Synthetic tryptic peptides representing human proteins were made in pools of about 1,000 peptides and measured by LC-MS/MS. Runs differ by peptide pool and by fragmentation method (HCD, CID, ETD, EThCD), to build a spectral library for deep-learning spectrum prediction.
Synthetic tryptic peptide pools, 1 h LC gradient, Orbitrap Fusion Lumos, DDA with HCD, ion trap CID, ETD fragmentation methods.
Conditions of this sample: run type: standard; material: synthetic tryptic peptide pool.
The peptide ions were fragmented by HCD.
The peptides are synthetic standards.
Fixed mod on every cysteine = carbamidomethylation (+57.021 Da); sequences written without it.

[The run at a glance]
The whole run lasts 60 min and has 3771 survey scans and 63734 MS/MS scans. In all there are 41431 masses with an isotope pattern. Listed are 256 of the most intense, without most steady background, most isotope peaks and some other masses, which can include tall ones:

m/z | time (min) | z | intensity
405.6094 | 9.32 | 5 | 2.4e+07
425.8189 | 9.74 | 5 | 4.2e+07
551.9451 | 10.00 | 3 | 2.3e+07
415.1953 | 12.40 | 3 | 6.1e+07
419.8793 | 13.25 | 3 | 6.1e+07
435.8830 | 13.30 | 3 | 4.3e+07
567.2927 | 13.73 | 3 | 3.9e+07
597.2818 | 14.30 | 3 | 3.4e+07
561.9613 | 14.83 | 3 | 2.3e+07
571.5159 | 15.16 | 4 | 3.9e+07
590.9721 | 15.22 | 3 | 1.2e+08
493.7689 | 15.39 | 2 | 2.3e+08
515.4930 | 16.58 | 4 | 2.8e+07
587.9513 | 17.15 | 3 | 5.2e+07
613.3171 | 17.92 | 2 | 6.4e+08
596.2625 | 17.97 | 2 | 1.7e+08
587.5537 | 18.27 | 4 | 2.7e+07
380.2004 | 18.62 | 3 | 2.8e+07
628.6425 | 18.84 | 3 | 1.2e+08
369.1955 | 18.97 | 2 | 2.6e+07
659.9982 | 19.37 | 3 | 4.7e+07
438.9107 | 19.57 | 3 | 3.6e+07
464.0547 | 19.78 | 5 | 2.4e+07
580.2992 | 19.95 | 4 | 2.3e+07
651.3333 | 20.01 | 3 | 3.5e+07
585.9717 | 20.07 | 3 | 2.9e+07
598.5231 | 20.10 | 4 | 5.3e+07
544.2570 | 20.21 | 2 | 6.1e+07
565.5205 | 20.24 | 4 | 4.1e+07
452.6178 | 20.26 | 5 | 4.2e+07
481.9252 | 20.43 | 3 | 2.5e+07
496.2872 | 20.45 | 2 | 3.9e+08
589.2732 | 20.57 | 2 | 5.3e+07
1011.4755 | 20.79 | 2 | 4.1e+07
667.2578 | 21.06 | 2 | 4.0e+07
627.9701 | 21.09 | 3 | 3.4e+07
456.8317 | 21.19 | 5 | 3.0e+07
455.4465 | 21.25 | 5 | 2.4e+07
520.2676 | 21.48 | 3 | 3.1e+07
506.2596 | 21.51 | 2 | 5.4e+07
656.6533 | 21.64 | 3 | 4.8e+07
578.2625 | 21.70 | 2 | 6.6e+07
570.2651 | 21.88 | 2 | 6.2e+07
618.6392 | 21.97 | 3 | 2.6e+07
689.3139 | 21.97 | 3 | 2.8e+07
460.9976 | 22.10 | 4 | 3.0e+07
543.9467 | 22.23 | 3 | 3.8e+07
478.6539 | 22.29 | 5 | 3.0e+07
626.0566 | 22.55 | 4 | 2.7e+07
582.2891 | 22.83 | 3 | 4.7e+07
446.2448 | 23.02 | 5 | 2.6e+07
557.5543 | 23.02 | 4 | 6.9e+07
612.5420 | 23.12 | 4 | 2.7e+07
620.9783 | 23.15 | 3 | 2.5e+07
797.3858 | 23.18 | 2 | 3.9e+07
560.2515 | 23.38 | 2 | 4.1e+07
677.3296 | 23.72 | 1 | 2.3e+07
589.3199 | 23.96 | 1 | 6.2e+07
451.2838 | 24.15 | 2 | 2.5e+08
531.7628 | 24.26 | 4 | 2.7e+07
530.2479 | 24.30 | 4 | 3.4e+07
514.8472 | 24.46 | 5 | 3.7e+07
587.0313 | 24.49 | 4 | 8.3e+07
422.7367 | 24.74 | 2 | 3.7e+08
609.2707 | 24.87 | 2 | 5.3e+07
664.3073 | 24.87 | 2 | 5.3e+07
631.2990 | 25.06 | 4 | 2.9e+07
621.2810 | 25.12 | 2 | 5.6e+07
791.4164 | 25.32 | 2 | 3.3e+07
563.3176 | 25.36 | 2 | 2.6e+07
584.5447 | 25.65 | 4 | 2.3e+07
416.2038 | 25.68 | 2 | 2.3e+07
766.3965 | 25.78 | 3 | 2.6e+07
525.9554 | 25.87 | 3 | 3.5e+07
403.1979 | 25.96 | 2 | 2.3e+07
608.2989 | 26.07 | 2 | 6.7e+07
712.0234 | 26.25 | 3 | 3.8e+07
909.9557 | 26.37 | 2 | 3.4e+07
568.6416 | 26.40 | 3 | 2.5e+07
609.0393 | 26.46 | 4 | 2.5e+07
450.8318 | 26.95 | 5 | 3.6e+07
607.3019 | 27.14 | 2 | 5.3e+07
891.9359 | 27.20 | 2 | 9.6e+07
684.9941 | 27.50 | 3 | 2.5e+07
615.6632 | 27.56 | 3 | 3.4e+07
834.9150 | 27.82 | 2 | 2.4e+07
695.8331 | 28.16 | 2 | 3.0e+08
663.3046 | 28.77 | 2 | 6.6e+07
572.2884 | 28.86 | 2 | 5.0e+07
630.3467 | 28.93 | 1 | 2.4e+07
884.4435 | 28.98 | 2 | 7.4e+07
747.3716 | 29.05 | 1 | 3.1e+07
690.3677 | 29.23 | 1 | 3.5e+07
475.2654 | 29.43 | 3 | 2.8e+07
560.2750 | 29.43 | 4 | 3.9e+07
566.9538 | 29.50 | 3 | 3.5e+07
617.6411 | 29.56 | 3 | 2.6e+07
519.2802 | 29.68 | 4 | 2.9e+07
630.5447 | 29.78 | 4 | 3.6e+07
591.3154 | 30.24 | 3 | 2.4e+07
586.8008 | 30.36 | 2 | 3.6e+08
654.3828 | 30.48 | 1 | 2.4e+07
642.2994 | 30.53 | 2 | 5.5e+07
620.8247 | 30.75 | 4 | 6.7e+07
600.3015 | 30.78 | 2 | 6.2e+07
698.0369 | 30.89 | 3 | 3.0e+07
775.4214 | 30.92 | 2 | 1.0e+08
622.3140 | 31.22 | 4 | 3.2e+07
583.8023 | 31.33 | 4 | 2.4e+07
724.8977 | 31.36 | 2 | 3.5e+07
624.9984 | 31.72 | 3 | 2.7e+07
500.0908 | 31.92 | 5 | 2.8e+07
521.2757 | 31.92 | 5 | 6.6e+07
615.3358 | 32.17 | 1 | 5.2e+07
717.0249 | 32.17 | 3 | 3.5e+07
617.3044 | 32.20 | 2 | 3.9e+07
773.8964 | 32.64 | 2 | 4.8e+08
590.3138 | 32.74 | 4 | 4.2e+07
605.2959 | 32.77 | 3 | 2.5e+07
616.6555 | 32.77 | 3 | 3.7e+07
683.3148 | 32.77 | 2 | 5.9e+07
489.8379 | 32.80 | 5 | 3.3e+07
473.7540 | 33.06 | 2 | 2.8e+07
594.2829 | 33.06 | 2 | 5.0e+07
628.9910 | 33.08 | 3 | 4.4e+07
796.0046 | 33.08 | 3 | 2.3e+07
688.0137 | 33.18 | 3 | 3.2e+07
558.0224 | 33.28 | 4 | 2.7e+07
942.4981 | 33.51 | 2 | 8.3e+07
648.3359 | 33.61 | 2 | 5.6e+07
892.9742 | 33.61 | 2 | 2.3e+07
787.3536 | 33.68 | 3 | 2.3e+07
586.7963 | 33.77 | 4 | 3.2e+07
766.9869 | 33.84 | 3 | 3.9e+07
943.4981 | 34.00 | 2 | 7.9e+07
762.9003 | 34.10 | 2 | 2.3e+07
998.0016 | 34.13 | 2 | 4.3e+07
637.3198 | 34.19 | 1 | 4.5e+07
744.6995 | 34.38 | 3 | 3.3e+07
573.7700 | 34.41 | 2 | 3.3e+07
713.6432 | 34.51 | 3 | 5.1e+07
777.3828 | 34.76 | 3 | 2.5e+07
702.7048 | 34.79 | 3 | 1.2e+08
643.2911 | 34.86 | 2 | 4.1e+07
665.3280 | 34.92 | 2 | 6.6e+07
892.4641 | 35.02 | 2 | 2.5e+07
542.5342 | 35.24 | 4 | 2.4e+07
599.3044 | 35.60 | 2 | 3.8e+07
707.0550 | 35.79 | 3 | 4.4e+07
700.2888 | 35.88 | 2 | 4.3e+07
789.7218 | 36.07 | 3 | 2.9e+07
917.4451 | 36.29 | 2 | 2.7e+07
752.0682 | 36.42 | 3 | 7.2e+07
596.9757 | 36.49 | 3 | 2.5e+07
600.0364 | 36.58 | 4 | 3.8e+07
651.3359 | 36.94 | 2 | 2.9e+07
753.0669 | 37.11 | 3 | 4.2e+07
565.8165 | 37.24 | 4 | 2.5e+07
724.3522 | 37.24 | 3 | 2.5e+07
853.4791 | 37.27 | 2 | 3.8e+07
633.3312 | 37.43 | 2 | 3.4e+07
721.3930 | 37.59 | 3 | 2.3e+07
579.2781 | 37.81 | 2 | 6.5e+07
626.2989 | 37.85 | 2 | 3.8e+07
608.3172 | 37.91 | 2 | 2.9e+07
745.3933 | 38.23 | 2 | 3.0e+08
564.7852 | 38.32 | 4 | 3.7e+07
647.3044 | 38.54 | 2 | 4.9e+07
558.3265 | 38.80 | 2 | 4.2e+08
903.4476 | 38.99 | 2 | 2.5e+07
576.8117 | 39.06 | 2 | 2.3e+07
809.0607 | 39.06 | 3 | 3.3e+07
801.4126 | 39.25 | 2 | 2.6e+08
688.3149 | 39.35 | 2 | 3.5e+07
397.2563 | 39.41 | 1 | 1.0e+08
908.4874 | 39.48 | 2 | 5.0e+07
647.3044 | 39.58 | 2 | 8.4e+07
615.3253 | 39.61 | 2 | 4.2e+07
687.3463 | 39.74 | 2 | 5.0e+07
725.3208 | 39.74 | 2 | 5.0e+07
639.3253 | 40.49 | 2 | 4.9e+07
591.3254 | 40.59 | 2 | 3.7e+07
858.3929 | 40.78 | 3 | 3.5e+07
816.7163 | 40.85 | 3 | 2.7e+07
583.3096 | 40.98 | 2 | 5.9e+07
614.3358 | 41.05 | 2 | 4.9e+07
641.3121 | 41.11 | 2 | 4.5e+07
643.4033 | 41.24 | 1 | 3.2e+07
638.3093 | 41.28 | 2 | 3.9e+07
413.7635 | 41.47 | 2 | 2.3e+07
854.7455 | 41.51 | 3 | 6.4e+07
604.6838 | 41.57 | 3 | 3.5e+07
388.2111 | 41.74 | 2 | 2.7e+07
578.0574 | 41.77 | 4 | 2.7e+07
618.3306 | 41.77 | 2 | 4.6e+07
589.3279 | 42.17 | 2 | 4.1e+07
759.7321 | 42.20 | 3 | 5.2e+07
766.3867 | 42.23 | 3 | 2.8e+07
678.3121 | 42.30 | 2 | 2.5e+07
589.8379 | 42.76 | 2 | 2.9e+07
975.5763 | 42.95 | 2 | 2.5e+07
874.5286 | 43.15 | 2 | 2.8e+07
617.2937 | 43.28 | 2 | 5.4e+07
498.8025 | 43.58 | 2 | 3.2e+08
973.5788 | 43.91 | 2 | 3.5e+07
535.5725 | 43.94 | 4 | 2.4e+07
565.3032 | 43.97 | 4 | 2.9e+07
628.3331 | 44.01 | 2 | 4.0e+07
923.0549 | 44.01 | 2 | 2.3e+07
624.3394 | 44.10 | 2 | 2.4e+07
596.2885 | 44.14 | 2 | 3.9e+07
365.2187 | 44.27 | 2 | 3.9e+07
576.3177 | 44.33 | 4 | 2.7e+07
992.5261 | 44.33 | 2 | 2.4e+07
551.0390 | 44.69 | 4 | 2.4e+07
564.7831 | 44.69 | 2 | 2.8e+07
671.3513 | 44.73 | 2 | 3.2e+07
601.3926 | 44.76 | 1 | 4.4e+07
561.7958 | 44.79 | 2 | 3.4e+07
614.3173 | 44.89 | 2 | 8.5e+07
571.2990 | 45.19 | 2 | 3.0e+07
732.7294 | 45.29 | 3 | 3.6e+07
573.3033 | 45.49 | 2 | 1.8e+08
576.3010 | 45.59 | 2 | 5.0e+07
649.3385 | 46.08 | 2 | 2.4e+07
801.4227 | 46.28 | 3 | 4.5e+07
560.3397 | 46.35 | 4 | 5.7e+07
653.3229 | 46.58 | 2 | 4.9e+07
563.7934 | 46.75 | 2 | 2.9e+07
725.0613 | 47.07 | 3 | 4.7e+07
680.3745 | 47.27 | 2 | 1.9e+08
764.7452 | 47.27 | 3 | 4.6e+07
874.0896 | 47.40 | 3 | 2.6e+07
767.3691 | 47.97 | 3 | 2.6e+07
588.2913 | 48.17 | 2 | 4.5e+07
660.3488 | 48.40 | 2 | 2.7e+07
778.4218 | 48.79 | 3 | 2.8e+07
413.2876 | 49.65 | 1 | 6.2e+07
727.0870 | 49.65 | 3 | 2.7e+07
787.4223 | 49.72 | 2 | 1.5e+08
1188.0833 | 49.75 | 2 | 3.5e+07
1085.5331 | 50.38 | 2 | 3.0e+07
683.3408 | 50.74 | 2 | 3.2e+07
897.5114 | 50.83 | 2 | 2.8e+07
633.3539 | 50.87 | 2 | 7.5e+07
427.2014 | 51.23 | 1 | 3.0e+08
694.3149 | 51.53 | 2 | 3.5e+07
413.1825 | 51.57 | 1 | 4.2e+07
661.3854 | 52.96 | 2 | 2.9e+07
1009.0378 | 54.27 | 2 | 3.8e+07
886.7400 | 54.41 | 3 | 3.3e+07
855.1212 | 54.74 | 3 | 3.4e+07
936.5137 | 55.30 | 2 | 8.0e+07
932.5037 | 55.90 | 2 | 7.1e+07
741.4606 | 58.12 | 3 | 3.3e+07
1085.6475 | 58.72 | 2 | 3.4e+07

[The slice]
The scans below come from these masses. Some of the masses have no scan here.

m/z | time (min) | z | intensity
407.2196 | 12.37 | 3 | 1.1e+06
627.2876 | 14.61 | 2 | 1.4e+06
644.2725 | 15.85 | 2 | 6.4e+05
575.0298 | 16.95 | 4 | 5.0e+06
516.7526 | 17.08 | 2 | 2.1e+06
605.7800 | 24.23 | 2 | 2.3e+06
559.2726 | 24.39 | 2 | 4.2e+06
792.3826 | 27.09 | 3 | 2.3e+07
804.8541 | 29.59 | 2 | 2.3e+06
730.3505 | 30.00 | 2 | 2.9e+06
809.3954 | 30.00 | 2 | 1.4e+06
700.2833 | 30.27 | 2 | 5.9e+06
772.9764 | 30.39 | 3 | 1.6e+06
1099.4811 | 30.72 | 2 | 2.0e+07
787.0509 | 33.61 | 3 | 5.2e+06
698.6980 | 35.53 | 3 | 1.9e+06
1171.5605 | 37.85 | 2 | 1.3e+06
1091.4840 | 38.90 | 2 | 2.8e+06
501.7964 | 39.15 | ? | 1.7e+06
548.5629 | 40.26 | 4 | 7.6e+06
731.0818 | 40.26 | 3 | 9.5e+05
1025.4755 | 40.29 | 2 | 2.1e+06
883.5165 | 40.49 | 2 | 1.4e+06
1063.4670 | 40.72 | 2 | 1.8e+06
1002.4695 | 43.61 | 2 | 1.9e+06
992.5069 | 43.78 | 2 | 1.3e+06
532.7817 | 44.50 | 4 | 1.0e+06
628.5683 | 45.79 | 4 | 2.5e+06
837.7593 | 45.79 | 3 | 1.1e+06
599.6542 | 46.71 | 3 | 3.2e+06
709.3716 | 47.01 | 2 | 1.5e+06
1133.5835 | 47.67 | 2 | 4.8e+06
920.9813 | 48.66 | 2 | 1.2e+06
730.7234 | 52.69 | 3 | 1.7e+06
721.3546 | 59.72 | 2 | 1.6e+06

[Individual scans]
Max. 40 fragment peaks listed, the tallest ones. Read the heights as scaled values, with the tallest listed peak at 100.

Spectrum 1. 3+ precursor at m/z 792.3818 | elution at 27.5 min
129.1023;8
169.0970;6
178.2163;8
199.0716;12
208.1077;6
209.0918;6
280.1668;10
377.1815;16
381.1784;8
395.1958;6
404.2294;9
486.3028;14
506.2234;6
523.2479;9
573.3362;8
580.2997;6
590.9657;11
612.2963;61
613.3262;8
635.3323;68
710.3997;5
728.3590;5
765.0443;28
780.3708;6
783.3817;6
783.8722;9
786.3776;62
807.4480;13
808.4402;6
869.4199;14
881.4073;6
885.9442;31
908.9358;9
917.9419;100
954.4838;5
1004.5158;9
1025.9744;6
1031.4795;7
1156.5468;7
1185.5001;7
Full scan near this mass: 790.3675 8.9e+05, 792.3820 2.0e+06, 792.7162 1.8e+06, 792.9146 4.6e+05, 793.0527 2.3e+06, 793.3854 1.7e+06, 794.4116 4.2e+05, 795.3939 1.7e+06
Labelled peaks:
y4	486.3028
y5	573.3362
y6	710.3997
y7	807.4480
y7++	404.2294
y8	954.4838
y10	1156.5468
y16++	869.4199
y17++	917.9419
y19++	1025.9744
y17-CH4SO++	885.9442
y17-H2O++	908.9358
b2-H2O	208.1077
b2-NH3	209.0918
b4-NH3	395.1958
b5-H2O	523.2479
b10-H2O	1031.4795
prec-H2O+++	786.3776
int. PA	169.0970
int. PPAD	381.1784
y7 isotope	808.4402
Best candidate: QPVSEPPADQVASDM[+15.9949]PHSPTLR
Chance of being right: 90%

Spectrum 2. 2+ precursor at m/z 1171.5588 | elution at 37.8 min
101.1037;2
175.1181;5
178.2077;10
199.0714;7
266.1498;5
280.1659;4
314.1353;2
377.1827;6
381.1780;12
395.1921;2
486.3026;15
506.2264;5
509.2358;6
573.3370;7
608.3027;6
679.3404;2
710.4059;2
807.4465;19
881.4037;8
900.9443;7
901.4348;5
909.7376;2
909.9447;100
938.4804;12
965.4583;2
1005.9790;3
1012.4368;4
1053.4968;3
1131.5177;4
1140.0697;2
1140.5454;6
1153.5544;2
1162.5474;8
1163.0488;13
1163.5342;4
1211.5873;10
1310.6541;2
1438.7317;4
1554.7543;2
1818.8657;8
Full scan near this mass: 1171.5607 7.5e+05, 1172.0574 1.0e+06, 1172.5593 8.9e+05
Relative to scan 1, the neutral mass is about 33.02 Da lighter. Recurring here: scan 1's y4, y5, y6 and y7.
Labelled peaks:
y1	175.1181
y4	486.3026
y5	573.3370
y6	710.4059
y7	807.4465
y8	938.4804
y9	1053.4968
y10	1140.5454
y11	1211.5873
y12	1310.6541
y13	1438.7317
y17	1818.8657
y17++	909.9447
b4	395.1921
b11	1131.5177
y17-H2O++	900.9443
y17-NH3++	901.4348
y18-H2O++	965.4583
b4-H2O	377.1827
b5-H2O	506.2264
a3	280.1659
prec-H2O++	1162.5474
prec-NH3++	1163.0488
int. PPA	266.1498
int. SEP	314.1353
int. PPAD	381.1780
int. PPADQ	509.2358
int. PPADQV	608.3027
prec-NH3++ isotope	1163.5342
Best candidate: [-17.0265]-QPVSEPPADQVASDMPHSPTLR
Chance of being right: 99%

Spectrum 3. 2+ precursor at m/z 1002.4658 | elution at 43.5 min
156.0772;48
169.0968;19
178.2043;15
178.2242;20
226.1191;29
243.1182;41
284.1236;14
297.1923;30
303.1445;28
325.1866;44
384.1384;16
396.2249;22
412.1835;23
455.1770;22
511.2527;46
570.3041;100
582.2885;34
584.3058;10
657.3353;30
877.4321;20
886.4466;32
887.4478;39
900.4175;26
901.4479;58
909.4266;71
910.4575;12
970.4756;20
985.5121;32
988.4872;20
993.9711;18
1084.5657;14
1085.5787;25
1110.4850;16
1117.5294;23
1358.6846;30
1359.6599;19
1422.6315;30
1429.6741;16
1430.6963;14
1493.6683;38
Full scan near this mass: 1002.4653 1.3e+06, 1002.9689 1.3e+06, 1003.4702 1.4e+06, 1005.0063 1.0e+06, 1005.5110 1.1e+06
Labelled peaks:
y1	156.0772
y2	303.1445
y5	570.3041
y6	657.3353
y8	901.4479
y9	988.4872
y10	1117.5294
y13	1422.6315
y14	1493.6683
y18++	909.4266
b3	284.1236
b5	412.1835
b6	511.2527
b7	582.2885
y9-H2O	970.4756
y14-CH4SO	1429.6741
y18-CH4SO++	877.4321
y18-H2O++	900.4175
int. PA	169.0968
int. PAG	226.1191
int. PAGV	325.1866
int. PAGVA	396.2249
y14-CH4SO isotope	1430.6963
Best candidate: GEPAGVAGTM[+15.9949]ESPFSPGLFH
Chance of being right: 99%

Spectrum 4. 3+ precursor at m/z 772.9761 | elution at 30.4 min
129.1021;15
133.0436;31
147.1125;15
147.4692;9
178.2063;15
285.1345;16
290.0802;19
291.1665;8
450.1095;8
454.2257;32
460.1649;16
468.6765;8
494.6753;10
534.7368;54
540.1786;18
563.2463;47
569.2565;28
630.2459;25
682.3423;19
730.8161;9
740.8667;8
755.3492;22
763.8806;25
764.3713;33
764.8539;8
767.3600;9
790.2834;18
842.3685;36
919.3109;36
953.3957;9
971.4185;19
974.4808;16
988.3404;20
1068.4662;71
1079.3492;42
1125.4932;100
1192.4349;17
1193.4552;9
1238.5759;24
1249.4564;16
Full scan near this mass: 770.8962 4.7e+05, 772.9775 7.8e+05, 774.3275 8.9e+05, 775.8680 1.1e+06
Labelled peaks:
y1	147.1125
y3	291.1665
y4	454.2257
y5	569.2565
y6	682.3423
y7	842.3685
y8	971.4185
y9	1068.4662
y9++	534.7368
y10	1125.4932
y10++	563.2463
y11	1238.5759
b2	285.1345
b5	630.2459
b6	790.2834
b7	919.3109
b7++	460.1649
b8	1079.3492
b8++	540.1786
b9	1192.4349
b10	1249.4564
y1-H2O	129.1021
y8-H2O	953.3957
int. CE	290.0802
int. CCE	450.1095
C(cam) immonium	133.0436
b9 isotope	1193.4552
Best candidate: FHNACCECIGPECIDYGSK
Chance of being right: 99%

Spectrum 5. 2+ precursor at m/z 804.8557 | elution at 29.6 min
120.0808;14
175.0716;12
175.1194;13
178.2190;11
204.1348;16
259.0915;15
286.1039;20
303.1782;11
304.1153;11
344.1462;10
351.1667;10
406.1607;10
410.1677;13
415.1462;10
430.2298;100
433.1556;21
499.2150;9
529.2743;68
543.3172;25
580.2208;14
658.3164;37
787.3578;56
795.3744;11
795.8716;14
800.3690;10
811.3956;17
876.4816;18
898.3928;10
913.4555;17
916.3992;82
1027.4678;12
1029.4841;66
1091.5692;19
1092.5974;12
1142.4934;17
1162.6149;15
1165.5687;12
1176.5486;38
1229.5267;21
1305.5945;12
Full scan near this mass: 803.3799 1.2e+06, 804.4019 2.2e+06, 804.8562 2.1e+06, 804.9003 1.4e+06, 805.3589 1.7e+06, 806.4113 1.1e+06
Labelled peaks:
y1	175.1194
y2	303.1782
y4	529.2743
y5	658.3164
y6	787.3578
y7	916.3992
y8	1029.4841
y9	1176.5486
y10	1305.5945
b2	175.0716
b3	304.1153
b4	433.1556
b5	580.2208
y7-H2O	898.3928
b3-H2O	286.1039
b4-H2O	415.1462
int. EE	259.0915
int. EEF	406.1607
F immonium	120.0808
Best candidate: SSEEFLEEEPEQR
Chance of being right: 99%

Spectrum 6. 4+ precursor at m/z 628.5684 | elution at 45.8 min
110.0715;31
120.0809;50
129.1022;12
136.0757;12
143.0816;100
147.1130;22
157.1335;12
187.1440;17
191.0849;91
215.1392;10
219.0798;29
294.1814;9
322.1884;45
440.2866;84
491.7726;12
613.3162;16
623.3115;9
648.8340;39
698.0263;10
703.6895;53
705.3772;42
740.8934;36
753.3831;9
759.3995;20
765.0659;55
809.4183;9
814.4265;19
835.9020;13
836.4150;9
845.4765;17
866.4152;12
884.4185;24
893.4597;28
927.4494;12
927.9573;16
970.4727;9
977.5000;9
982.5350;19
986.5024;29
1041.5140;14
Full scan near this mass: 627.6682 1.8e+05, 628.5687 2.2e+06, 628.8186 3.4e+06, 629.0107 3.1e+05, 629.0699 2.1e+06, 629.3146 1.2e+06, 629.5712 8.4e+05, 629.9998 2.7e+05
Labelled peaks:
y1	147.1130
y4	440.2866
y7	845.4765
y8	982.5350
y8++	491.7726
y10++	613.3162
y11++	648.8340
y12++	705.3772
y13++	740.8934
y14++	814.4265
y16++	893.4597
y17++	986.5024
y18+++	703.6895
y20+++	765.0659
b2	219.0798
y1-H2O	129.1022
y17-H2O++	977.5000
a2	191.0849
int. PPV	294.1814
int. AIH	322.1884
H immonium	110.0715
F immonium	120.0809
Y immonium	136.0757
Best candidate: SMAIHWGTFALANEHYLEPPVK
Chance of being right: 99%

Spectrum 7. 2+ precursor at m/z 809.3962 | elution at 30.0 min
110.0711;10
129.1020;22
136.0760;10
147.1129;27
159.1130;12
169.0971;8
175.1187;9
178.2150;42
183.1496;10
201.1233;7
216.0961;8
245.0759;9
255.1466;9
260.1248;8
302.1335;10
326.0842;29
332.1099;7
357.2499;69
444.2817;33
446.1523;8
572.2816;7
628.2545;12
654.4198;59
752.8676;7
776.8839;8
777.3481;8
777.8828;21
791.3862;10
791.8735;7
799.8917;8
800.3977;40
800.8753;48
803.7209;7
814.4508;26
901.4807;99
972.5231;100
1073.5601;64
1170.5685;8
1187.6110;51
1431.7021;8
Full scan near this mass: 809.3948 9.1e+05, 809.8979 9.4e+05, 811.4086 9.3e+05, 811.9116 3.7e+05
Labelled peaks:
y1	147.1129
y3	357.2499
y4	444.2817
y6	654.4198
y7	814.4508
y8	901.4807
y9	972.5231
y10	1073.5601
y11	1187.6110
b3	302.1335
y1-H2O	129.1020
b2-H2O	169.0971
b6-H2O	628.2545
a2	159.1130
prec-NH3++	800.8753
int. LS	201.1233
int. NT	216.0961
int. DE	245.0759
int. TAS	260.1248
int. SDE	332.1099
int. SDEN	446.1523
Best candidate: VSDENTASCPLSPIK
Chance of being right: 99%

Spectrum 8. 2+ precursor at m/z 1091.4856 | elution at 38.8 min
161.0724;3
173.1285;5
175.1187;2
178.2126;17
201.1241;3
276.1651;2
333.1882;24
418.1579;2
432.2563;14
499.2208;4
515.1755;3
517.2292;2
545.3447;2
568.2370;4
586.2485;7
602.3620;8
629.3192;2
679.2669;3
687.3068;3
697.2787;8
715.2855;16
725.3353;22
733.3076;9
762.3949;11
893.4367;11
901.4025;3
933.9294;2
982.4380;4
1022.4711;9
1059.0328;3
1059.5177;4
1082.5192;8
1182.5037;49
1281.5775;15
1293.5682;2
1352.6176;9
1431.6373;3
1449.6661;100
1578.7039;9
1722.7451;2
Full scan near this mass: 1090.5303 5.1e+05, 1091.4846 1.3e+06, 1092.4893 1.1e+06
Labelled peaks:
y1	175.1187
y2	276.1651
y3	333.1882
y4	432.2563
y5	545.3447
y6	602.3620
y7	762.3949
y8	893.4367
y9	1022.4711
y10	1182.5037
y11	1281.5775
y12	1352.6176
y13	1449.6661
y13++	725.3353
y14	1578.7039
y16	1722.7451
y18++	933.9294
b2	201.1241
b6	517.2292
b8	733.3076
b10	901.4025
y13-H2O	1431.6373
b6-H2O	499.2208
b7-H2O	586.2485
b8-H2O	715.2855
b11-H2O	982.4380
a2	173.1285
Best candidate: SLDGSGSEPAVCEMCGIVGTR
Chance of being right: 99%

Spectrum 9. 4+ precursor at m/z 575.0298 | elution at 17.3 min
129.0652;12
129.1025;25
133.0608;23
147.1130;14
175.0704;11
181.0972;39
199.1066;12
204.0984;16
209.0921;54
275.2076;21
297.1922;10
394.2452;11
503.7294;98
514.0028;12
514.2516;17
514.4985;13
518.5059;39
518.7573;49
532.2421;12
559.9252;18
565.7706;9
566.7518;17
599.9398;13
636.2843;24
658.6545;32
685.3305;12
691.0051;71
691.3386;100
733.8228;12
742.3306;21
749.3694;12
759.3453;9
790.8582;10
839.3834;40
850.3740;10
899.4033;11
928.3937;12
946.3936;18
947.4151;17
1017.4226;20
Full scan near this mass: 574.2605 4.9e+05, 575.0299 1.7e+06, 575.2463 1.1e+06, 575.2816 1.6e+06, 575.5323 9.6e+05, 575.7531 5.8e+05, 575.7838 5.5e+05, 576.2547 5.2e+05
Labelled peaks: none made
Best candidate: unknown

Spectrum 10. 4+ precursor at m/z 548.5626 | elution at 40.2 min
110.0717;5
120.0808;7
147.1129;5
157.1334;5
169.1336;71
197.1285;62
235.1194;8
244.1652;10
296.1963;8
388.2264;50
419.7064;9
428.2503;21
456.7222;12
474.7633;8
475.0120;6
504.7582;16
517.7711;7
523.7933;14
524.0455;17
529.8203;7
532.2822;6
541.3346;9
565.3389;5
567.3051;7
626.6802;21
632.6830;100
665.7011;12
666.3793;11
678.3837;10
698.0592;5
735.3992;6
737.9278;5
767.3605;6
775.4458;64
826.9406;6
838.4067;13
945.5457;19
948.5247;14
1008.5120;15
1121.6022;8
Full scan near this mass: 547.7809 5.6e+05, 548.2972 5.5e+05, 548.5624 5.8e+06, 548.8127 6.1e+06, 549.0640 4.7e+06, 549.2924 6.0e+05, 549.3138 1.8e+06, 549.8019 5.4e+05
Labelled peaks:
y1	147.1129
y2	244.1652
y4	428.2503
y5	541.3346
y7	775.4458
y7++	388.2264
y9	945.5457
y10++	529.8203
y11++	565.3389
y19++	948.5247
y19+++	632.6830
y19++++	474.7633
y20+++	665.7011
y21+++	698.0592
y21++++	523.7933
b2	197.1285
b3	296.1963
b12++	567.3051
a2	169.1336
int. PH	235.1194
int. PHLPS	532.2822
H immonium	110.0717
y19++++ isotope	475.0120
y21++++ isotope	524.0455
Best candidate: VPVPTSHSGSLALGLPHLPSPK
Chance of being right: 99%

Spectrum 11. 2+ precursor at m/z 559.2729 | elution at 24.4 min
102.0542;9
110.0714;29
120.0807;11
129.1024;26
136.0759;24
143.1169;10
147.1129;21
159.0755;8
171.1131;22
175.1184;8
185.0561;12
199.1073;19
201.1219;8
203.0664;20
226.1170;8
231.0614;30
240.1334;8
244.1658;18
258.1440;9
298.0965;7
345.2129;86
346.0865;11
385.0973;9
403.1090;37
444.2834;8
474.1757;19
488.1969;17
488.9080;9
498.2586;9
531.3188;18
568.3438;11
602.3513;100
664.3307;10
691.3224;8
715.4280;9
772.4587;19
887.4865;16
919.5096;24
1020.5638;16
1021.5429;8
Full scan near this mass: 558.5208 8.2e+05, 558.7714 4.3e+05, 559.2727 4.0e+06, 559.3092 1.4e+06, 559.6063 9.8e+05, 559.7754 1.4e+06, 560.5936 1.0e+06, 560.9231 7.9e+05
Labelled peaks:
y1	147.1129
y3	345.2129
y4	444.2834
y5	531.3188
y6	602.3513
y7	715.4280
y8	772.4587
y9	887.4865
b2	231.0614
b3	346.0865
b4	403.1090
y1-H2O	129.1024
b4-H2O	385.0973
a2	203.0664
int. GI-CO	143.1169
int. AS	159.0755
int. GI	171.1131
int. PT	199.1073
int. ASV-H2O	240.1334
int. ASV	258.1440
Best candidate: DDDGIASVPTK
Chance of being right: 99%

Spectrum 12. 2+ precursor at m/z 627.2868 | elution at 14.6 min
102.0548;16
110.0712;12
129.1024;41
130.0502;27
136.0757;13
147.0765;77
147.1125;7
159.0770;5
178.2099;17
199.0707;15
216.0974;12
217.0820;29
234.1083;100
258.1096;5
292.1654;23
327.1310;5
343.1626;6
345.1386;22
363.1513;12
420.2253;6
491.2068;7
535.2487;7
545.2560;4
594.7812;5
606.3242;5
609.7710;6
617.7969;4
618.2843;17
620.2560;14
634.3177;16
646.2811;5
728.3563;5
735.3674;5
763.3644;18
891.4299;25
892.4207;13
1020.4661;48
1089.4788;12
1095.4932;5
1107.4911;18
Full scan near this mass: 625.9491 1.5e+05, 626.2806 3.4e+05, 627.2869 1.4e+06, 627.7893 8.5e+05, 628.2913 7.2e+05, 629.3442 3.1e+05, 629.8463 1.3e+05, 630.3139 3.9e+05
Labelled peaks:
y1	147.0765
y2	234.1083
y3	363.1513
y5	491.2068
y6	620.2560
b2	292.1654
b3	420.2253
b4	535.2487
b5	634.3177
b6	763.3644
b8	891.4299
b9	1020.4661
b10	1107.4911
y1-NH3	130.0502
y2-H2O	216.0974
y2-NH3	217.0820
y3-H2O	345.1386
b10-H2O	1089.4788
a5	606.3242
a6	735.3674
prec-H2O++	618.2843
int. EGA	258.1096
int. QDV	343.1626
E immonium	102.0548
Y immonium	136.0757
b8 isotope	892.4207
Best candidate: YKQDVEGAESQ
Chance of being right: 99%

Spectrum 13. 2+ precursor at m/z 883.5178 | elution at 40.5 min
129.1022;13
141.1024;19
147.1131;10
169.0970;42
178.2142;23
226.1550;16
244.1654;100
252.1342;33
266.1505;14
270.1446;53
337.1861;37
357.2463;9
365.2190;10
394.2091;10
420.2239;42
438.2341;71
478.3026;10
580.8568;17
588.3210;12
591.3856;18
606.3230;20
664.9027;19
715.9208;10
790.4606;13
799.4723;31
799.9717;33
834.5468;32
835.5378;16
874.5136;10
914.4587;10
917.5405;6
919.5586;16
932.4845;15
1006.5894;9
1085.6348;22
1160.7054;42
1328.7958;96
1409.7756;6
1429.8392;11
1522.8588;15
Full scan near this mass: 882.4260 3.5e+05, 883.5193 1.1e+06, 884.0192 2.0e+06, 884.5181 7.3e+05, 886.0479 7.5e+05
Labelled peaks:
y1	147.1131
y2	244.1654
y3	357.2463
y8	834.5468
y12	1160.7054
y12++	580.8568
y14	1328.7958
y14++	664.9027
y15	1429.8392
y17++	799.4723
b2	169.0970
b3	266.1505
b4	337.1861
b5	438.2341
b7	606.3230
b11	932.4845
b16	1409.7756
b17	1522.8588
y1-H2O	129.1022
y2-H2O	226.1550
y17-H2O++	790.4606
b5-H2O	420.2239
b7-H2O	588.3210
a2	141.1024
prec-H2O++	874.5136
int. PGP	252.1342
int. PAT	270.1446
int. PGPI	365.2190
int. PAPAG	394.2091
int. PGPIL	478.3026
int. PGPILI	591.3856
y17++ isotope	799.9717
y8 isotope	835.5378
Best candidate: APPATPAPAGTPGPILIPK
Chance of being right: 95%

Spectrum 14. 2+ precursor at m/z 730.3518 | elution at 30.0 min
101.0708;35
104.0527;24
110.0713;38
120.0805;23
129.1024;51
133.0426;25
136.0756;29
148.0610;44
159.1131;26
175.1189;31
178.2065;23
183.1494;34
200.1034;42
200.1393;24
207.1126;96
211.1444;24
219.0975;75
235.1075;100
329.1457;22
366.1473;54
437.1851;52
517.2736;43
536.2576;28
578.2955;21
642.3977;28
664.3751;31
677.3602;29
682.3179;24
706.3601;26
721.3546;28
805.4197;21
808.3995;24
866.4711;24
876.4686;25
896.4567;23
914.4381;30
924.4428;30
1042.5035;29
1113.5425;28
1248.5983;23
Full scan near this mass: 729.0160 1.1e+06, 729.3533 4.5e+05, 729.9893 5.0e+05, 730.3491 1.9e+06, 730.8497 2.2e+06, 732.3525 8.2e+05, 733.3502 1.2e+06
Labelled peaks:
y1	148.0610
y2	219.0975
y8	924.4428
b2	235.1075
b3	366.1473
b4	437.1851
b5	536.2576
b8	914.4381
b9	1042.5035
b10	1113.5425
y3-H2O	329.1457
a2	207.1126
int. QA	200.1034
Q immonium	101.0708
M immonium	104.0527
F immonium	120.0805
Y immonium	136.0756
Best candidate: SFMAVKSYQAQAE
Chance of being right: 99%

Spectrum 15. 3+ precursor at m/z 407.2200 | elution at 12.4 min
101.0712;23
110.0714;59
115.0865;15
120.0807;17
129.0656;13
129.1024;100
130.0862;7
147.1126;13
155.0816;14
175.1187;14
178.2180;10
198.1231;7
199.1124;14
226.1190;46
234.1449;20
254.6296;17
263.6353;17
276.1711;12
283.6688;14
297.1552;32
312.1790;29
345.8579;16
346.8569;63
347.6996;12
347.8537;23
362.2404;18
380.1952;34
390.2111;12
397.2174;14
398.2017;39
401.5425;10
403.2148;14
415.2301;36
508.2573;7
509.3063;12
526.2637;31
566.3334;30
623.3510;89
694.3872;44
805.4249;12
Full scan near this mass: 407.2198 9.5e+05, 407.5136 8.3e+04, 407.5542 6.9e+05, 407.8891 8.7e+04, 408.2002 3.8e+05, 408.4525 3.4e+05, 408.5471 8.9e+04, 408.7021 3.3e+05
Labelled peaks:
y1	147.1126
y2	234.1449
y3	362.2404
y4	509.3063
y5	566.3334
y5++	283.6688
y6	623.3510
y6++	312.1790
y7	694.3872
y7++	347.6996
b2	226.1190
b3	297.1552
b4	398.2017
b5	526.2637
y1-H2O	129.1024
y1-NH3	130.0862
y8-NH3	805.4249
y8-NH3++	403.2148
b4-H2O	380.1952
b5-H2O	508.2573
a2	198.1231
prec-NH3+++	401.5425
int. AG	129.0656
int. FK	276.1711
int. GGFK	390.2111
Q immonium	101.0712
F immonium	120.0807
Best candidate: PQATQAGGFKSK
Chance of being right: 99%

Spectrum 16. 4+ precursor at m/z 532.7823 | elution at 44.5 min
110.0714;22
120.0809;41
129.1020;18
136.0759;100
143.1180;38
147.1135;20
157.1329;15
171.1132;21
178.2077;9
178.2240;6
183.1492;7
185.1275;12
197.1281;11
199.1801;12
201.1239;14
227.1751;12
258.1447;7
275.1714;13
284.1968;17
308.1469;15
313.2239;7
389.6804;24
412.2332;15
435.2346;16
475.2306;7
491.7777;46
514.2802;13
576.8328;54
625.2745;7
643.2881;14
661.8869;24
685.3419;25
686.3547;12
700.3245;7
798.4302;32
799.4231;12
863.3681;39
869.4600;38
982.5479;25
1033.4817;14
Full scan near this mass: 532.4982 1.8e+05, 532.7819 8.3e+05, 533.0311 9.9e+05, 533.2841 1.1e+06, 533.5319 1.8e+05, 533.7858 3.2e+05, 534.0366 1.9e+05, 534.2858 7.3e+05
Labelled peaks:
y1	147.1135
y2	275.1714
y3	412.2332
y5	685.3419
y6	798.4302
y7	869.4600
y7++	435.2346
y8	982.5479
y8++	491.7777
y10++	576.8328
y12++	661.8869
b5	643.2881
b7	863.3681
b9	1033.4817
y1-H2O	129.1020
y2-NH3	258.1447
b5-H2O	625.2745
int. GL-CO	143.1180
int. LA-CO	157.1329
int. GL	171.1132
int. LA	185.1275
int. IL-CO	199.1801
int. IL	227.1751
int. LGI	284.1968
H immonium	110.0714
Y immonium	136.0759
y5 isotope	686.3547
y6 isotope	799.4231
Best candidate: TSYYQYGLGILALCLHQK
Chance of being right: 90%

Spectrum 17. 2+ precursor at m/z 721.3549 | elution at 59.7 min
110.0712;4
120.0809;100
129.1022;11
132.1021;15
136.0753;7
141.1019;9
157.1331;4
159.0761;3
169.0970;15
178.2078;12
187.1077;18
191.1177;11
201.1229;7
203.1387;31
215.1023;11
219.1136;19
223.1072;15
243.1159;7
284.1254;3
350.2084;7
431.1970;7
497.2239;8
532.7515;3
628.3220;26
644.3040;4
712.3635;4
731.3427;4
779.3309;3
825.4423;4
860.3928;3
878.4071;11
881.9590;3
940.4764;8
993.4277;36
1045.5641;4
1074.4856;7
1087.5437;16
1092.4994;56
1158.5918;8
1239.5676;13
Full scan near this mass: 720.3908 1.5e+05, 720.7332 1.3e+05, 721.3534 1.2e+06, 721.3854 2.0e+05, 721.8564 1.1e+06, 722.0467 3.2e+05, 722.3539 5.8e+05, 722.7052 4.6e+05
Labelled peaks:
y1	132.1021
y2	203.1387
y3	350.2084
b2	215.1023
b5	644.3040
b6	731.3427
b7	878.4071
b8	993.4277
b8++	497.2239
b9	1092.4994
b10	1239.5676
b7-H2O	860.3928
b7-NH3++	431.1970
b9-H2O	1074.4856
a2	187.1077
int. FA-CO	191.1177
int. FA	219.1136
F immonium	120.0809
Best candidate: DVDKWSFDVFAL
Chance of being right: 99%

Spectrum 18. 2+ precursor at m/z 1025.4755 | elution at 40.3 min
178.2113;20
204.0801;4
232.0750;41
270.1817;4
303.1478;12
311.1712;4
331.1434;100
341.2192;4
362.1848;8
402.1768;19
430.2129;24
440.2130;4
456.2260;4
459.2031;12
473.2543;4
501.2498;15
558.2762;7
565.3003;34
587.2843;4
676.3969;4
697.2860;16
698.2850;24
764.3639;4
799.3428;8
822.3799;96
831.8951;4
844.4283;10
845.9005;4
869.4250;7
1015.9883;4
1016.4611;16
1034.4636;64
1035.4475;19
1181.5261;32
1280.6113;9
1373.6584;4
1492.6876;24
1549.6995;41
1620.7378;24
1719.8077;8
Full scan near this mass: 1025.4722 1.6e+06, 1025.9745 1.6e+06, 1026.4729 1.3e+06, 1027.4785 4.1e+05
Labelled peaks:
y5	565.3003
y7	822.3799
y9	1034.4636
y10	1181.5261
y11	1280.6113
y13	1492.6876
y14	1549.6995
y15	1620.7378
y16	1719.8077
b2	232.0750
b3	331.1434
b4	430.2129
b5	501.2498
b6	558.2762
b9	869.4250
a2	204.0801
a3	303.1478
a5	473.2543
int. AVV	270.1817
int. AVVA	341.2192
Best candidate: CAVVAGPDVFPDPCPGTYK
Chance of being right: 99%

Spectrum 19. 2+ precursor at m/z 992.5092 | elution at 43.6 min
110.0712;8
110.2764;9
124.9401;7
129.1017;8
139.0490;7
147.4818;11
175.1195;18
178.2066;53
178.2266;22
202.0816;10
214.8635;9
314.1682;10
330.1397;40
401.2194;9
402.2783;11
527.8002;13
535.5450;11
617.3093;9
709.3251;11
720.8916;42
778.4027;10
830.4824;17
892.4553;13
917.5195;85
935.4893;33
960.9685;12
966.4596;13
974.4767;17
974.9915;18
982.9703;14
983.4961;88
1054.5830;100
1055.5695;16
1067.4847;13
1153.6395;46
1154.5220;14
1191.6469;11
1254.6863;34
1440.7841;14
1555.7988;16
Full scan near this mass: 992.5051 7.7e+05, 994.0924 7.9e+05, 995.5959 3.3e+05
Labelled peaks:
y1	175.1195
y7	830.4824
y8	917.5195
y9	1054.5830
y9++	527.8002
y10	1153.6395
y11	1254.6863
y12	1440.7841
y12++	720.8916
y13	1555.7988
y13++	778.4027
y17++	935.4893
b2	202.0816
b4	330.1397
b10	1067.4847
b11	1154.5220
prec-H2O++	983.4961
H immonium	110.0712
y9 isotope	1055.5695
Best candidate: NSGAVDWTVHSGPQLLFR
Chance of being right: 99%

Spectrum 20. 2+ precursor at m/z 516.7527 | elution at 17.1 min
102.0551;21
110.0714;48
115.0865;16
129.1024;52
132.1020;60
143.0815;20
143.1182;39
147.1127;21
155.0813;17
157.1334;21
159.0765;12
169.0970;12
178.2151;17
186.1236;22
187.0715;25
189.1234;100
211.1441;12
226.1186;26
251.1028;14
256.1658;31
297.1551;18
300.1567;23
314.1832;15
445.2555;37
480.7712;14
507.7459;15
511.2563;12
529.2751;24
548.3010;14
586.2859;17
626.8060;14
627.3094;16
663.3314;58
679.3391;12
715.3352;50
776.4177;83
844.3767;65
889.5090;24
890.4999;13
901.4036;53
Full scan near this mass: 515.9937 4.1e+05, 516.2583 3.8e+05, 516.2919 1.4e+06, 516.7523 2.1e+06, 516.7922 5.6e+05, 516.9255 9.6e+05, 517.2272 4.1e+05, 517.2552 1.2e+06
Labelled peaks:
y1	132.1020
y2	189.1234
b2	186.1236
b4	314.1832
b6	529.2751
b7	586.2859
b8	715.3352
b9	844.3767
b10	901.4036
y3-H2O	300.1567
b2-NH3	169.0970
b3-NH3	226.1186
b4-NH3	297.1551
b6-H2O	511.2563
prec-H2O++	507.7459
int. AS	159.0765
int. GE	187.0715
E immonium	102.0551
Best candidate: GKGASQGEEGL
Chance of being right: 99%

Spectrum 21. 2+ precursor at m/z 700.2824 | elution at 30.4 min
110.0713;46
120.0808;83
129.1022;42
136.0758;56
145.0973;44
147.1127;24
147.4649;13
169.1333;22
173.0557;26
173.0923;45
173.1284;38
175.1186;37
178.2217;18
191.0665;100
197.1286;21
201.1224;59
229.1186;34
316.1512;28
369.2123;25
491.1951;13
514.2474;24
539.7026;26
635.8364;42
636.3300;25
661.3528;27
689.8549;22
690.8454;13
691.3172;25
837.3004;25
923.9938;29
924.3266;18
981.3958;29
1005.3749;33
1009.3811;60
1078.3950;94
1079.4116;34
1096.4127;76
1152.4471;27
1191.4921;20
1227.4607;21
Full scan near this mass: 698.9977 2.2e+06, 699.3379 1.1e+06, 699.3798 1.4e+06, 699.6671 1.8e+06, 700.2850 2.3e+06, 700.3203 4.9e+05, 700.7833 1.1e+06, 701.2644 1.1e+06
Labelled peaks:
y2	191.0665
y11	1227.4607
b2	173.0923
b9	1009.3811
b10	1096.4127
y2-H2O	173.0557
y9-H2O	1005.3749
b10-H2O	1078.3950
b10-H2O++	539.7026
b11-H2O	1191.4921
a2	145.0973
a9	981.3958
int. SL-CO	173.1284
int. SL	201.1224
int. LD	229.1186
int. SLD	316.1512
H immonium	110.0713
F immonium	120.0808
Y immonium	136.0758
b10-H2O isotope	1079.4116
Best candidate: ATFGCHDGYSLDG
Chance of being right: 90%

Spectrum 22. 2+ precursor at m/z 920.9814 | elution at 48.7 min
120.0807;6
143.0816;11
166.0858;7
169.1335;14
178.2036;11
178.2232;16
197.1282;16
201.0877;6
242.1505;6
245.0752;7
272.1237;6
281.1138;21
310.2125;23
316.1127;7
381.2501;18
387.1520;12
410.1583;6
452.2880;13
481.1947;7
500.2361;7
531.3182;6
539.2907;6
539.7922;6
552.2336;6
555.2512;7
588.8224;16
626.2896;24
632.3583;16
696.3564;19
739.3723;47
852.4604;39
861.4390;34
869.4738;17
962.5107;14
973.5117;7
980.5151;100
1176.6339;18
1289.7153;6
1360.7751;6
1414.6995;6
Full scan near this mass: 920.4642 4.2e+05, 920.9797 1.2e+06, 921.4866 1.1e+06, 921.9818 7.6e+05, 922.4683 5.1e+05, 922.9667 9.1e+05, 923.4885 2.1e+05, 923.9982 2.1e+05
Labelled peaks:
y1	166.0858
y2	281.1138
y3	410.1583
y4	481.1947
y5	552.2336
y8	861.4390
b5	555.2512
b6	626.2896
b7	739.3723
b8	852.4604
b9	980.5151
b10++	539.2907
b11	1176.6339
b11++	588.8224
b12	1289.7153
b13	1360.7751
b9-H2O	962.5107
int. AA	143.0816
int. PV-CO	169.1335
int. PV	197.1282
int. AE	201.0877
int. LQ	242.1505
int. ED	245.0752
int. AAE	272.1237
int. PVL	310.2125
int. AED	316.1127
int. PVLA	381.2501
int. AAED	387.1520
int. ILQP	452.2880
F immonium	120.0807
b10++ isotope	539.7922
Best candidate: THTSQAILQPVLAAEDF
Chance of being right: 99%

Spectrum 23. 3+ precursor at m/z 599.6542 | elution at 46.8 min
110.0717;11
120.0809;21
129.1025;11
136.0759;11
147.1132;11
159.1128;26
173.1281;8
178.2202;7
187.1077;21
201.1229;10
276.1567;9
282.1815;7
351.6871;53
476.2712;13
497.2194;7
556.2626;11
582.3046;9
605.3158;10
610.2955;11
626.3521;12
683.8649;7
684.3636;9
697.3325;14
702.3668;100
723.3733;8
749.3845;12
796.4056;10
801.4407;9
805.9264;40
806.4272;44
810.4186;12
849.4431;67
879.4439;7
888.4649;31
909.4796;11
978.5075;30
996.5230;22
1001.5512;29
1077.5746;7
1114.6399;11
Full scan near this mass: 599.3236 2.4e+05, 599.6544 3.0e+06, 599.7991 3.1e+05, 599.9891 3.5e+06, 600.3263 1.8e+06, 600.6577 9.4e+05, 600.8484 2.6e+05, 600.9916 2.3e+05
Labelled peaks:
y1	147.1132
y2	276.1567
y4	476.2712
y5	605.3158
y6	702.3668
y6++	351.6871
y7	801.4407
y8	888.4649
y9	1001.5512
y10	1114.6399
y11++	626.3521
y12++	683.8649
y13++	749.3845
y14++	805.9264
y15++	849.4431
b2	187.1077
b7	796.4056
b8	909.4796
b9	996.5230
y1-H2O	129.1025
y6-H2O	684.3636
b3-H2O	282.1815
b9-H2O	978.5075
b10-H2O	1077.5746
a2	159.1128
int. SL-CO	173.1281
int. SL	201.1229
int. LMDH	497.2194
int. PETVE	556.2626
H immonium	110.0717
y14++ isotope	806.4272
Best candidate: VSLMDHLLSVPETVEK
Chance of being right: 99%

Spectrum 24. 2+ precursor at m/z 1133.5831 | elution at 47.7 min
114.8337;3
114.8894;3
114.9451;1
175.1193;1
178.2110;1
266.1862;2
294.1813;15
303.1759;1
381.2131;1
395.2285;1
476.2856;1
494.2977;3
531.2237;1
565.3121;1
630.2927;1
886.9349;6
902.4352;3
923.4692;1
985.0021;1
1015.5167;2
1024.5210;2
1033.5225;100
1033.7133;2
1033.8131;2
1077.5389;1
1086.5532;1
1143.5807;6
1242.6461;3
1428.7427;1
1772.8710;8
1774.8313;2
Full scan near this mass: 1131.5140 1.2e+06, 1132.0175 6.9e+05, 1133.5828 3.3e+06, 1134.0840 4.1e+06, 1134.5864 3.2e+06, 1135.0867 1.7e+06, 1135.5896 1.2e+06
Labelled peaks:
y1	175.1193
y2	303.1759
y4	565.3121
y7	902.4352
y8	1015.5167
y9	1086.5532
y10	1143.5807
y11	1242.6461
y13	1428.7427
y16	1772.8710
y16++	886.9349
y18++	985.0021
y19++	1033.5225
b4	395.2285
b5	494.2977
b10	1024.5210
b5-H2O	476.2856
int. PPV	294.1813
int. SPPV	381.2131
int. PSCSV	531.2237
int. PSCSVV	630.2927
Best candidate: LSPPVPSCSVVGAISSYYVQR
Chance of being right: 99%

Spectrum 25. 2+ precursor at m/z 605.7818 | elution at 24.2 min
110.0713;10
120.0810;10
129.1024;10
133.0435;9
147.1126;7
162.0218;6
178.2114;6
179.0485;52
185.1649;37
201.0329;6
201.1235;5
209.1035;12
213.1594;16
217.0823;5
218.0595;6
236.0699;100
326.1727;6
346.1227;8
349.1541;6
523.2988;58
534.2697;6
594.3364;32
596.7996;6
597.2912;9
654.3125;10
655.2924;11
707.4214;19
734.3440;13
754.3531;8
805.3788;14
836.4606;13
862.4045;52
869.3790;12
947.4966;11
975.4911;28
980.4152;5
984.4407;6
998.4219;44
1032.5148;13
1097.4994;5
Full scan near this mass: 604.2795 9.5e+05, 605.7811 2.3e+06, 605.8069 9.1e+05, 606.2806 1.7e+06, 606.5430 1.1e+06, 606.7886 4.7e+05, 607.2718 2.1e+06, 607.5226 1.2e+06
Labelled peaks:
y1	179.0485
y2	236.0699
y3	349.1541
b2	209.1035
b5	534.2697
b7	734.3440
b8	805.3788
b9	862.4045
b10	975.4911
b11	1032.5148
y2-H2O	218.0595
y10-H2O	984.4407
a10	947.4966
int. PEV	326.1727
int. PEVAEA	597.2912
H immonium	110.0713
C(cam) immonium	133.0435
Best candidate: AHPEVAEAGIGC
Chance of being right: 99%

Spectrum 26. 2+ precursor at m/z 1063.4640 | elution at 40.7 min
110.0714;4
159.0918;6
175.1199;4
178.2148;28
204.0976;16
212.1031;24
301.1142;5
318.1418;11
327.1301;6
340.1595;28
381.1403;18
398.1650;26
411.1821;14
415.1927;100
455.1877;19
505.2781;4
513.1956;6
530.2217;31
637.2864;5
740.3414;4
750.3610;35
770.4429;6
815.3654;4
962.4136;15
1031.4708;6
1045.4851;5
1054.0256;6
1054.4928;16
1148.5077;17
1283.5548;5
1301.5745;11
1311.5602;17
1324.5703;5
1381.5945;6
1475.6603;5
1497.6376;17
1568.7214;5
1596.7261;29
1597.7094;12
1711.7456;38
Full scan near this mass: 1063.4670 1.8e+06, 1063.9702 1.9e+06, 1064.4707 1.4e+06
Labelled peaks:
y2	204.0976
y3	318.1418
y4	415.1927
y5	530.2217
y7	815.3654
b3	411.1821
b5	637.2864
b6	750.3610
b10	1148.5077
b11	1311.5602
b12	1497.6376
b13	1596.7261
b14	1711.7456
y3-NH3	301.1142
y4-NH3	398.1650
y5-NH3	513.1956
a13	1568.7214
int. PN	212.1031
int. DPN	327.1301
int. PNQ	340.1595
int. DPNQ	455.1877
H immonium	110.0714
W immonium	159.0918
b13 isotope	1597.7094
Best candidate: LCHPELPDGEYWVDPNQG
Chance of being right: 90%

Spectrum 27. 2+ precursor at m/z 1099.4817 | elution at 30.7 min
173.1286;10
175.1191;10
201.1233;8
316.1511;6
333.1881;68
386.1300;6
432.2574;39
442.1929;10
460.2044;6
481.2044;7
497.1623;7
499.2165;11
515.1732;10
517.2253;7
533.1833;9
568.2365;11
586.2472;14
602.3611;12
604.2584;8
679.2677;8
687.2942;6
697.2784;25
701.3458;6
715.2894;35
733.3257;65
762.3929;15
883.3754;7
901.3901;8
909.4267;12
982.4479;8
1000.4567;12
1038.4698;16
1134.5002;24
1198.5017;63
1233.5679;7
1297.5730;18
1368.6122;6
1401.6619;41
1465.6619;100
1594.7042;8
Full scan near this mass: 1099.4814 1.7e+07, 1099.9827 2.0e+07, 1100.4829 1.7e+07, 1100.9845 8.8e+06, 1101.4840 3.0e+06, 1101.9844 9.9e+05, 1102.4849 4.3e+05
Compared with scan 8, this peptide measures about 15.99 Da heavier. Recurring here: that scan's b2, b6, b10, y1, y3, y4, y6 and y7. Moved by the same mass: that scan's y8 to 909.4267, y9 to 1038.4698, y10 to 1198.5017, y11 to 1297.5730, y12 to 1368.6122.
Labelled peaks:
y1	175.1191
y3	333.1881
y4	432.2574
y6	602.3611
y7	762.3929
y8	909.4267
y9	1038.4698
y10	1198.5017
y11	1297.5730
y12	1368.6122
y13	1465.6619
y14	1594.7042
b2	201.1233
b3	316.1511
b5	460.2044
b6	517.2253
b7	604.2584
b10	901.3901
b11	1000.4567
y10-CH4SO	1134.5002
y11-CH4SO	1233.5679
y13-CH4SO	1401.6619
b5-H2O	442.1929
b6-H2O	499.2165
b7-H2O	586.2472
b8-H2O	715.2894
b10-H2O	883.3754
b11-H2O	982.4479
a2	173.1286
Best candidate: SLDGSGSEPAVCEM[+15.9949]CGIVGTR
Chance of being right: 99%

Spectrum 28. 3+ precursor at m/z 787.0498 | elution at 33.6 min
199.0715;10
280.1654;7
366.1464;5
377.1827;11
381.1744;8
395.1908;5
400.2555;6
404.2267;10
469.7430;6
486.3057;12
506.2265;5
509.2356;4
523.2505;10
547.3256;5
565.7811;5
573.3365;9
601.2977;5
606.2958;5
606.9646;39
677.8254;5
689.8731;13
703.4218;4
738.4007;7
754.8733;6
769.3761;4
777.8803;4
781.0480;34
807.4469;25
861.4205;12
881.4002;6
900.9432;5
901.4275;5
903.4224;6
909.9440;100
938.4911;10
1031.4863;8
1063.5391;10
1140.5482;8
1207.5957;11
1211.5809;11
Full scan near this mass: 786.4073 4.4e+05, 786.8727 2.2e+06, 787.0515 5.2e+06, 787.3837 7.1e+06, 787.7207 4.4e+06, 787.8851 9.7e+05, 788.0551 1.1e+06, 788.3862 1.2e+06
Against scan 1, this peptide measures about 16.00 Da lighter. Recurring here: scan 1's y4, y5, y7 and y7++. Moved by the same mass, divided by the ion's charge: that scan's y8 to 938.4911, y10 to 1140.5482, y16++ to 861.4205, y17++ to 909.9440.
Labelled peaks:
y4	486.3057
y5	573.3365
y7	807.4469
y7++	404.2267
y8	938.4911
y8++	469.7430
y10	1140.5482
y11	1211.5809
y11++	606.2958
y16++	861.4205
y17++	909.9440
y17-H2O++	900.9432
y17-NH3++	901.4275
b4-NH3	395.1908
b5-H2O	523.2505
b9-H2O	903.4224
b10-H2O	1031.4863
prec-H2O+++	781.0480
int. PPAD	381.1744
int. PPADQ	509.2356
Best candidate: QPVSEPPADQVASDMPHSPTLR
Chance of being right: 90%

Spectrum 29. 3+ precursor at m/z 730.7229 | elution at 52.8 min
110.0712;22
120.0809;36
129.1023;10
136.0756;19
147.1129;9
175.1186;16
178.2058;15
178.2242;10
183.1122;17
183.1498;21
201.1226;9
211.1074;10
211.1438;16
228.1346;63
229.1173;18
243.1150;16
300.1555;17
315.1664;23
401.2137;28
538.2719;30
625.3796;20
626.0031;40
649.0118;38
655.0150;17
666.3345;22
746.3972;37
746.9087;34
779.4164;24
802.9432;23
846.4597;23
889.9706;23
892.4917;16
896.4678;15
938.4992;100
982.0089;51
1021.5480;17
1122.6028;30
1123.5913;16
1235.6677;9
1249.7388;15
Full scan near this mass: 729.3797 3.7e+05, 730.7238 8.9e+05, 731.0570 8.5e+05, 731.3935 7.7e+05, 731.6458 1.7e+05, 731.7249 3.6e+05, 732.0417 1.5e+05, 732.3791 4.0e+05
Labelled peaks:
y1	175.1186
y3	401.2137
y4	538.2719
y5	666.3345
y6	779.4164
y7	892.4917
y8	1021.5480
y9	1122.6028
y10	1235.6677
y13++	746.3972
y14++	802.9432
H immonium	110.0712
y13++ isotope	746.9087
y9 isotope	1123.5913
Best candidate: NSPSSLIGQALTEILQHPER
Chance of being right: 99%

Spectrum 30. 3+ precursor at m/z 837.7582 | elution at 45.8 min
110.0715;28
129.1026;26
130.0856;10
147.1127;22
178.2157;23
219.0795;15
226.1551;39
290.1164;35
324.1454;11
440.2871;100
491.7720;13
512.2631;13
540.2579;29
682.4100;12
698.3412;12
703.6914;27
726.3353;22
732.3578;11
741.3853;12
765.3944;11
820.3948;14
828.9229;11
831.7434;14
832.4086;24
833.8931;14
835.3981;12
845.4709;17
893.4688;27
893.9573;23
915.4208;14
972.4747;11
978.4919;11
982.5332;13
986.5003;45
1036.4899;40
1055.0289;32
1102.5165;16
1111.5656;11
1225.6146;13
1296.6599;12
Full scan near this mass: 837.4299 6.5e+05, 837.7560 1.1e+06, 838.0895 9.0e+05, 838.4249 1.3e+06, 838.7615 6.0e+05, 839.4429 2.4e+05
Same neutral mass as scan 6, at another charge and at about the same time. Recurring here: scan 6's b2, y1, y4, y7, y8, y8++, y16++ and y17++.
Labelled peaks:
y1	147.1127
y4	440.2871
y6	682.4100
y7	845.4709
y8	982.5332
y8++	491.7720
y9	1111.5656
y10	1225.6146
y11	1296.6599
y16++	893.4688
y17++	986.5003
y18++	1055.0289
y19+++	741.3853
b2	219.0795
b3	290.1164
b5	540.2579
b6	726.3353
b10	1102.5165
b15++	833.8931
b16++	915.4208
b18++	1036.4899
y1-H2O	129.1026
y1-NH3	130.0856
a5	512.2631
a6	698.3412
prec-H2O+++	831.7434
int. HW	324.1454
H immonium	110.0715
y16++ isotope	893.9573
Best candidate: SMAIHWGTFALANEHYLEPPVK
Chance of being right: 99%

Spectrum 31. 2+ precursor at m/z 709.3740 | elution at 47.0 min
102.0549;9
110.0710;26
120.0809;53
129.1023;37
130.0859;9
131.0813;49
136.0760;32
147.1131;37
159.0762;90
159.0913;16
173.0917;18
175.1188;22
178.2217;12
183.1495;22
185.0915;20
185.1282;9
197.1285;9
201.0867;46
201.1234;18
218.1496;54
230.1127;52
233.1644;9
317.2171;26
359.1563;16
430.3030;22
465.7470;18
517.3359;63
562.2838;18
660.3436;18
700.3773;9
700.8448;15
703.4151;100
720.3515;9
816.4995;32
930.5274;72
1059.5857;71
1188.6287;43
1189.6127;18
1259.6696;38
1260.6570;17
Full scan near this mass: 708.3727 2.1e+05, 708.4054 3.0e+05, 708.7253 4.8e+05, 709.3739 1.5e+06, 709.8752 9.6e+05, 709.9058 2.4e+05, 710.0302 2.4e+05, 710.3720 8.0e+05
Labelled peaks:
y1	147.1131
y2	218.1496
y3	317.2171
y4	430.3030
y5	517.3359
y6	703.4151
y7	816.4995
y9	1059.5857
y10	1188.6287
y11	1259.6696
b2	159.0762
b3	230.1127
b4	359.1563
y1-H2O	129.1023
y1-NH3	130.0859
y2-NH3	201.1234
a2	131.0813
int. AE-CO	173.0917
int. AE	201.0867
E immonium	102.0549
W immonium	159.0913
y10 isotope	1189.6127
y11 isotope	1260.6570
Best candidate: SAAEENLWSLVAK
Chance of being right: 99%

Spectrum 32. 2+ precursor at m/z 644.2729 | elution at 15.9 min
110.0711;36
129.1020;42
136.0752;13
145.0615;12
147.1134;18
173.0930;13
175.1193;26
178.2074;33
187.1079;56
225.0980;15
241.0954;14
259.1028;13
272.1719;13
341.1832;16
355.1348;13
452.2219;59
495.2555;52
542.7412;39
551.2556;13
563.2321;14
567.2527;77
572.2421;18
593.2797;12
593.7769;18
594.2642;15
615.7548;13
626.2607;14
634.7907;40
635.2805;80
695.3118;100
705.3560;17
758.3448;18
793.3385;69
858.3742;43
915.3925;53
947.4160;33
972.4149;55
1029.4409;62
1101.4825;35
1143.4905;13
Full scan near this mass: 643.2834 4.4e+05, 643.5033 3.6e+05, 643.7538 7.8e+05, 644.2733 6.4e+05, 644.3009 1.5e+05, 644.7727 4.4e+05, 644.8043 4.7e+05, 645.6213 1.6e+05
Labelled peaks:
y1	175.1193
y4	452.2219
y5	567.2527
y6	695.3118
y7	858.3742
y8	915.3925
y9	972.4149
y10	1029.4409
y12	1143.4905
y12++	572.2421
y13++	615.7548
b2	145.0615
b4	259.1028
y12-H2O++	563.2321
b4-H2O	241.0954
b6-H2O	355.1348
prec-H2O++	635.2805
Y immonium	136.0752
Best candidate: GSGGGGGYQDGGYR
Chance of being right: 99%

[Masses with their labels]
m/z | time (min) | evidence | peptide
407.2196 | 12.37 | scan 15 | PQATQAGGFKSK
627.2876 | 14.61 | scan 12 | YKQDVEGAESQ
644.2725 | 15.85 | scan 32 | GSGGGGGYQDGGYR
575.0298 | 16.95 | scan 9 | unknown
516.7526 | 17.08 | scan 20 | GKGASQGEEGL
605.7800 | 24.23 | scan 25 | AHPEVAEAGIGC
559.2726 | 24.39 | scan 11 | DDDGIASVPTK
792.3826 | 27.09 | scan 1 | QPVSEPPADQVASDM[+15.9949]PHSPTLR
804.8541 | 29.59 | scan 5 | SSEEFLEEEPEQR
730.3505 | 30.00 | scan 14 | SFMAVKSYQAQAE
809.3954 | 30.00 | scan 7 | VSDENTASCPLSPIK
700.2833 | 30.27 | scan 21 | ATFGCHDGYSLDG
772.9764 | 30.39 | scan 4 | FHNACCECIGPECIDYGSK
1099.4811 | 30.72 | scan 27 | SLDGSGSEPAVCEM[+15.9949]CGIVGTR
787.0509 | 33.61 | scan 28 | QPVSEPPADQVASDMPHSPTLR
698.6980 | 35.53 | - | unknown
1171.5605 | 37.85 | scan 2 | [-17.0265]-QPVSEPPADQVASDMPHSPTLR
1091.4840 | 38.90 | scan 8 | SLDGSGSEPAVCEMCGIVGTR
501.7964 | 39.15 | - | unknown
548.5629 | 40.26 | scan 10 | VPVPTSHSGSLALGLPHLPSPK
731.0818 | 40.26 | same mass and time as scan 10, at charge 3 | VPVPTSHSGSLALGLPHLPSPK
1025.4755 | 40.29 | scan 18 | CAVVAGPDVFPDPCPGTYK
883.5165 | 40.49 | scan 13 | APPATPAPAGTPGPILIPK
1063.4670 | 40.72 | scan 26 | LCHPELPDGEYWVDPNQG
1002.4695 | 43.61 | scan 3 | GEPAGVAGTM[+15.9949]ESPFSPGLFH
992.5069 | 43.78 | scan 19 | NSGAVDWTVHSGPQLLFR
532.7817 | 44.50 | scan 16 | TSYYQYGLGILALCLHQK
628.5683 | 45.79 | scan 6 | SMAIHWGTFALANEHYLEPPVK
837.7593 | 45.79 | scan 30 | SMAIHWGTFALANEHYLEPPVK
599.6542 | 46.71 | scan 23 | VSLMDHLLSVPETVEK
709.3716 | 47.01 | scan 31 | SAAEENLWSLVAK
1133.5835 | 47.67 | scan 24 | LSPPVPSCSVVGAISSYYVQR
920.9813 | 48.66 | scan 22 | THTSQAILQPVLAAEDF
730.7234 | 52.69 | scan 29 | NSPSSLIGQALTEILQHPER
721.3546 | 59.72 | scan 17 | DVDKWSFDVFAL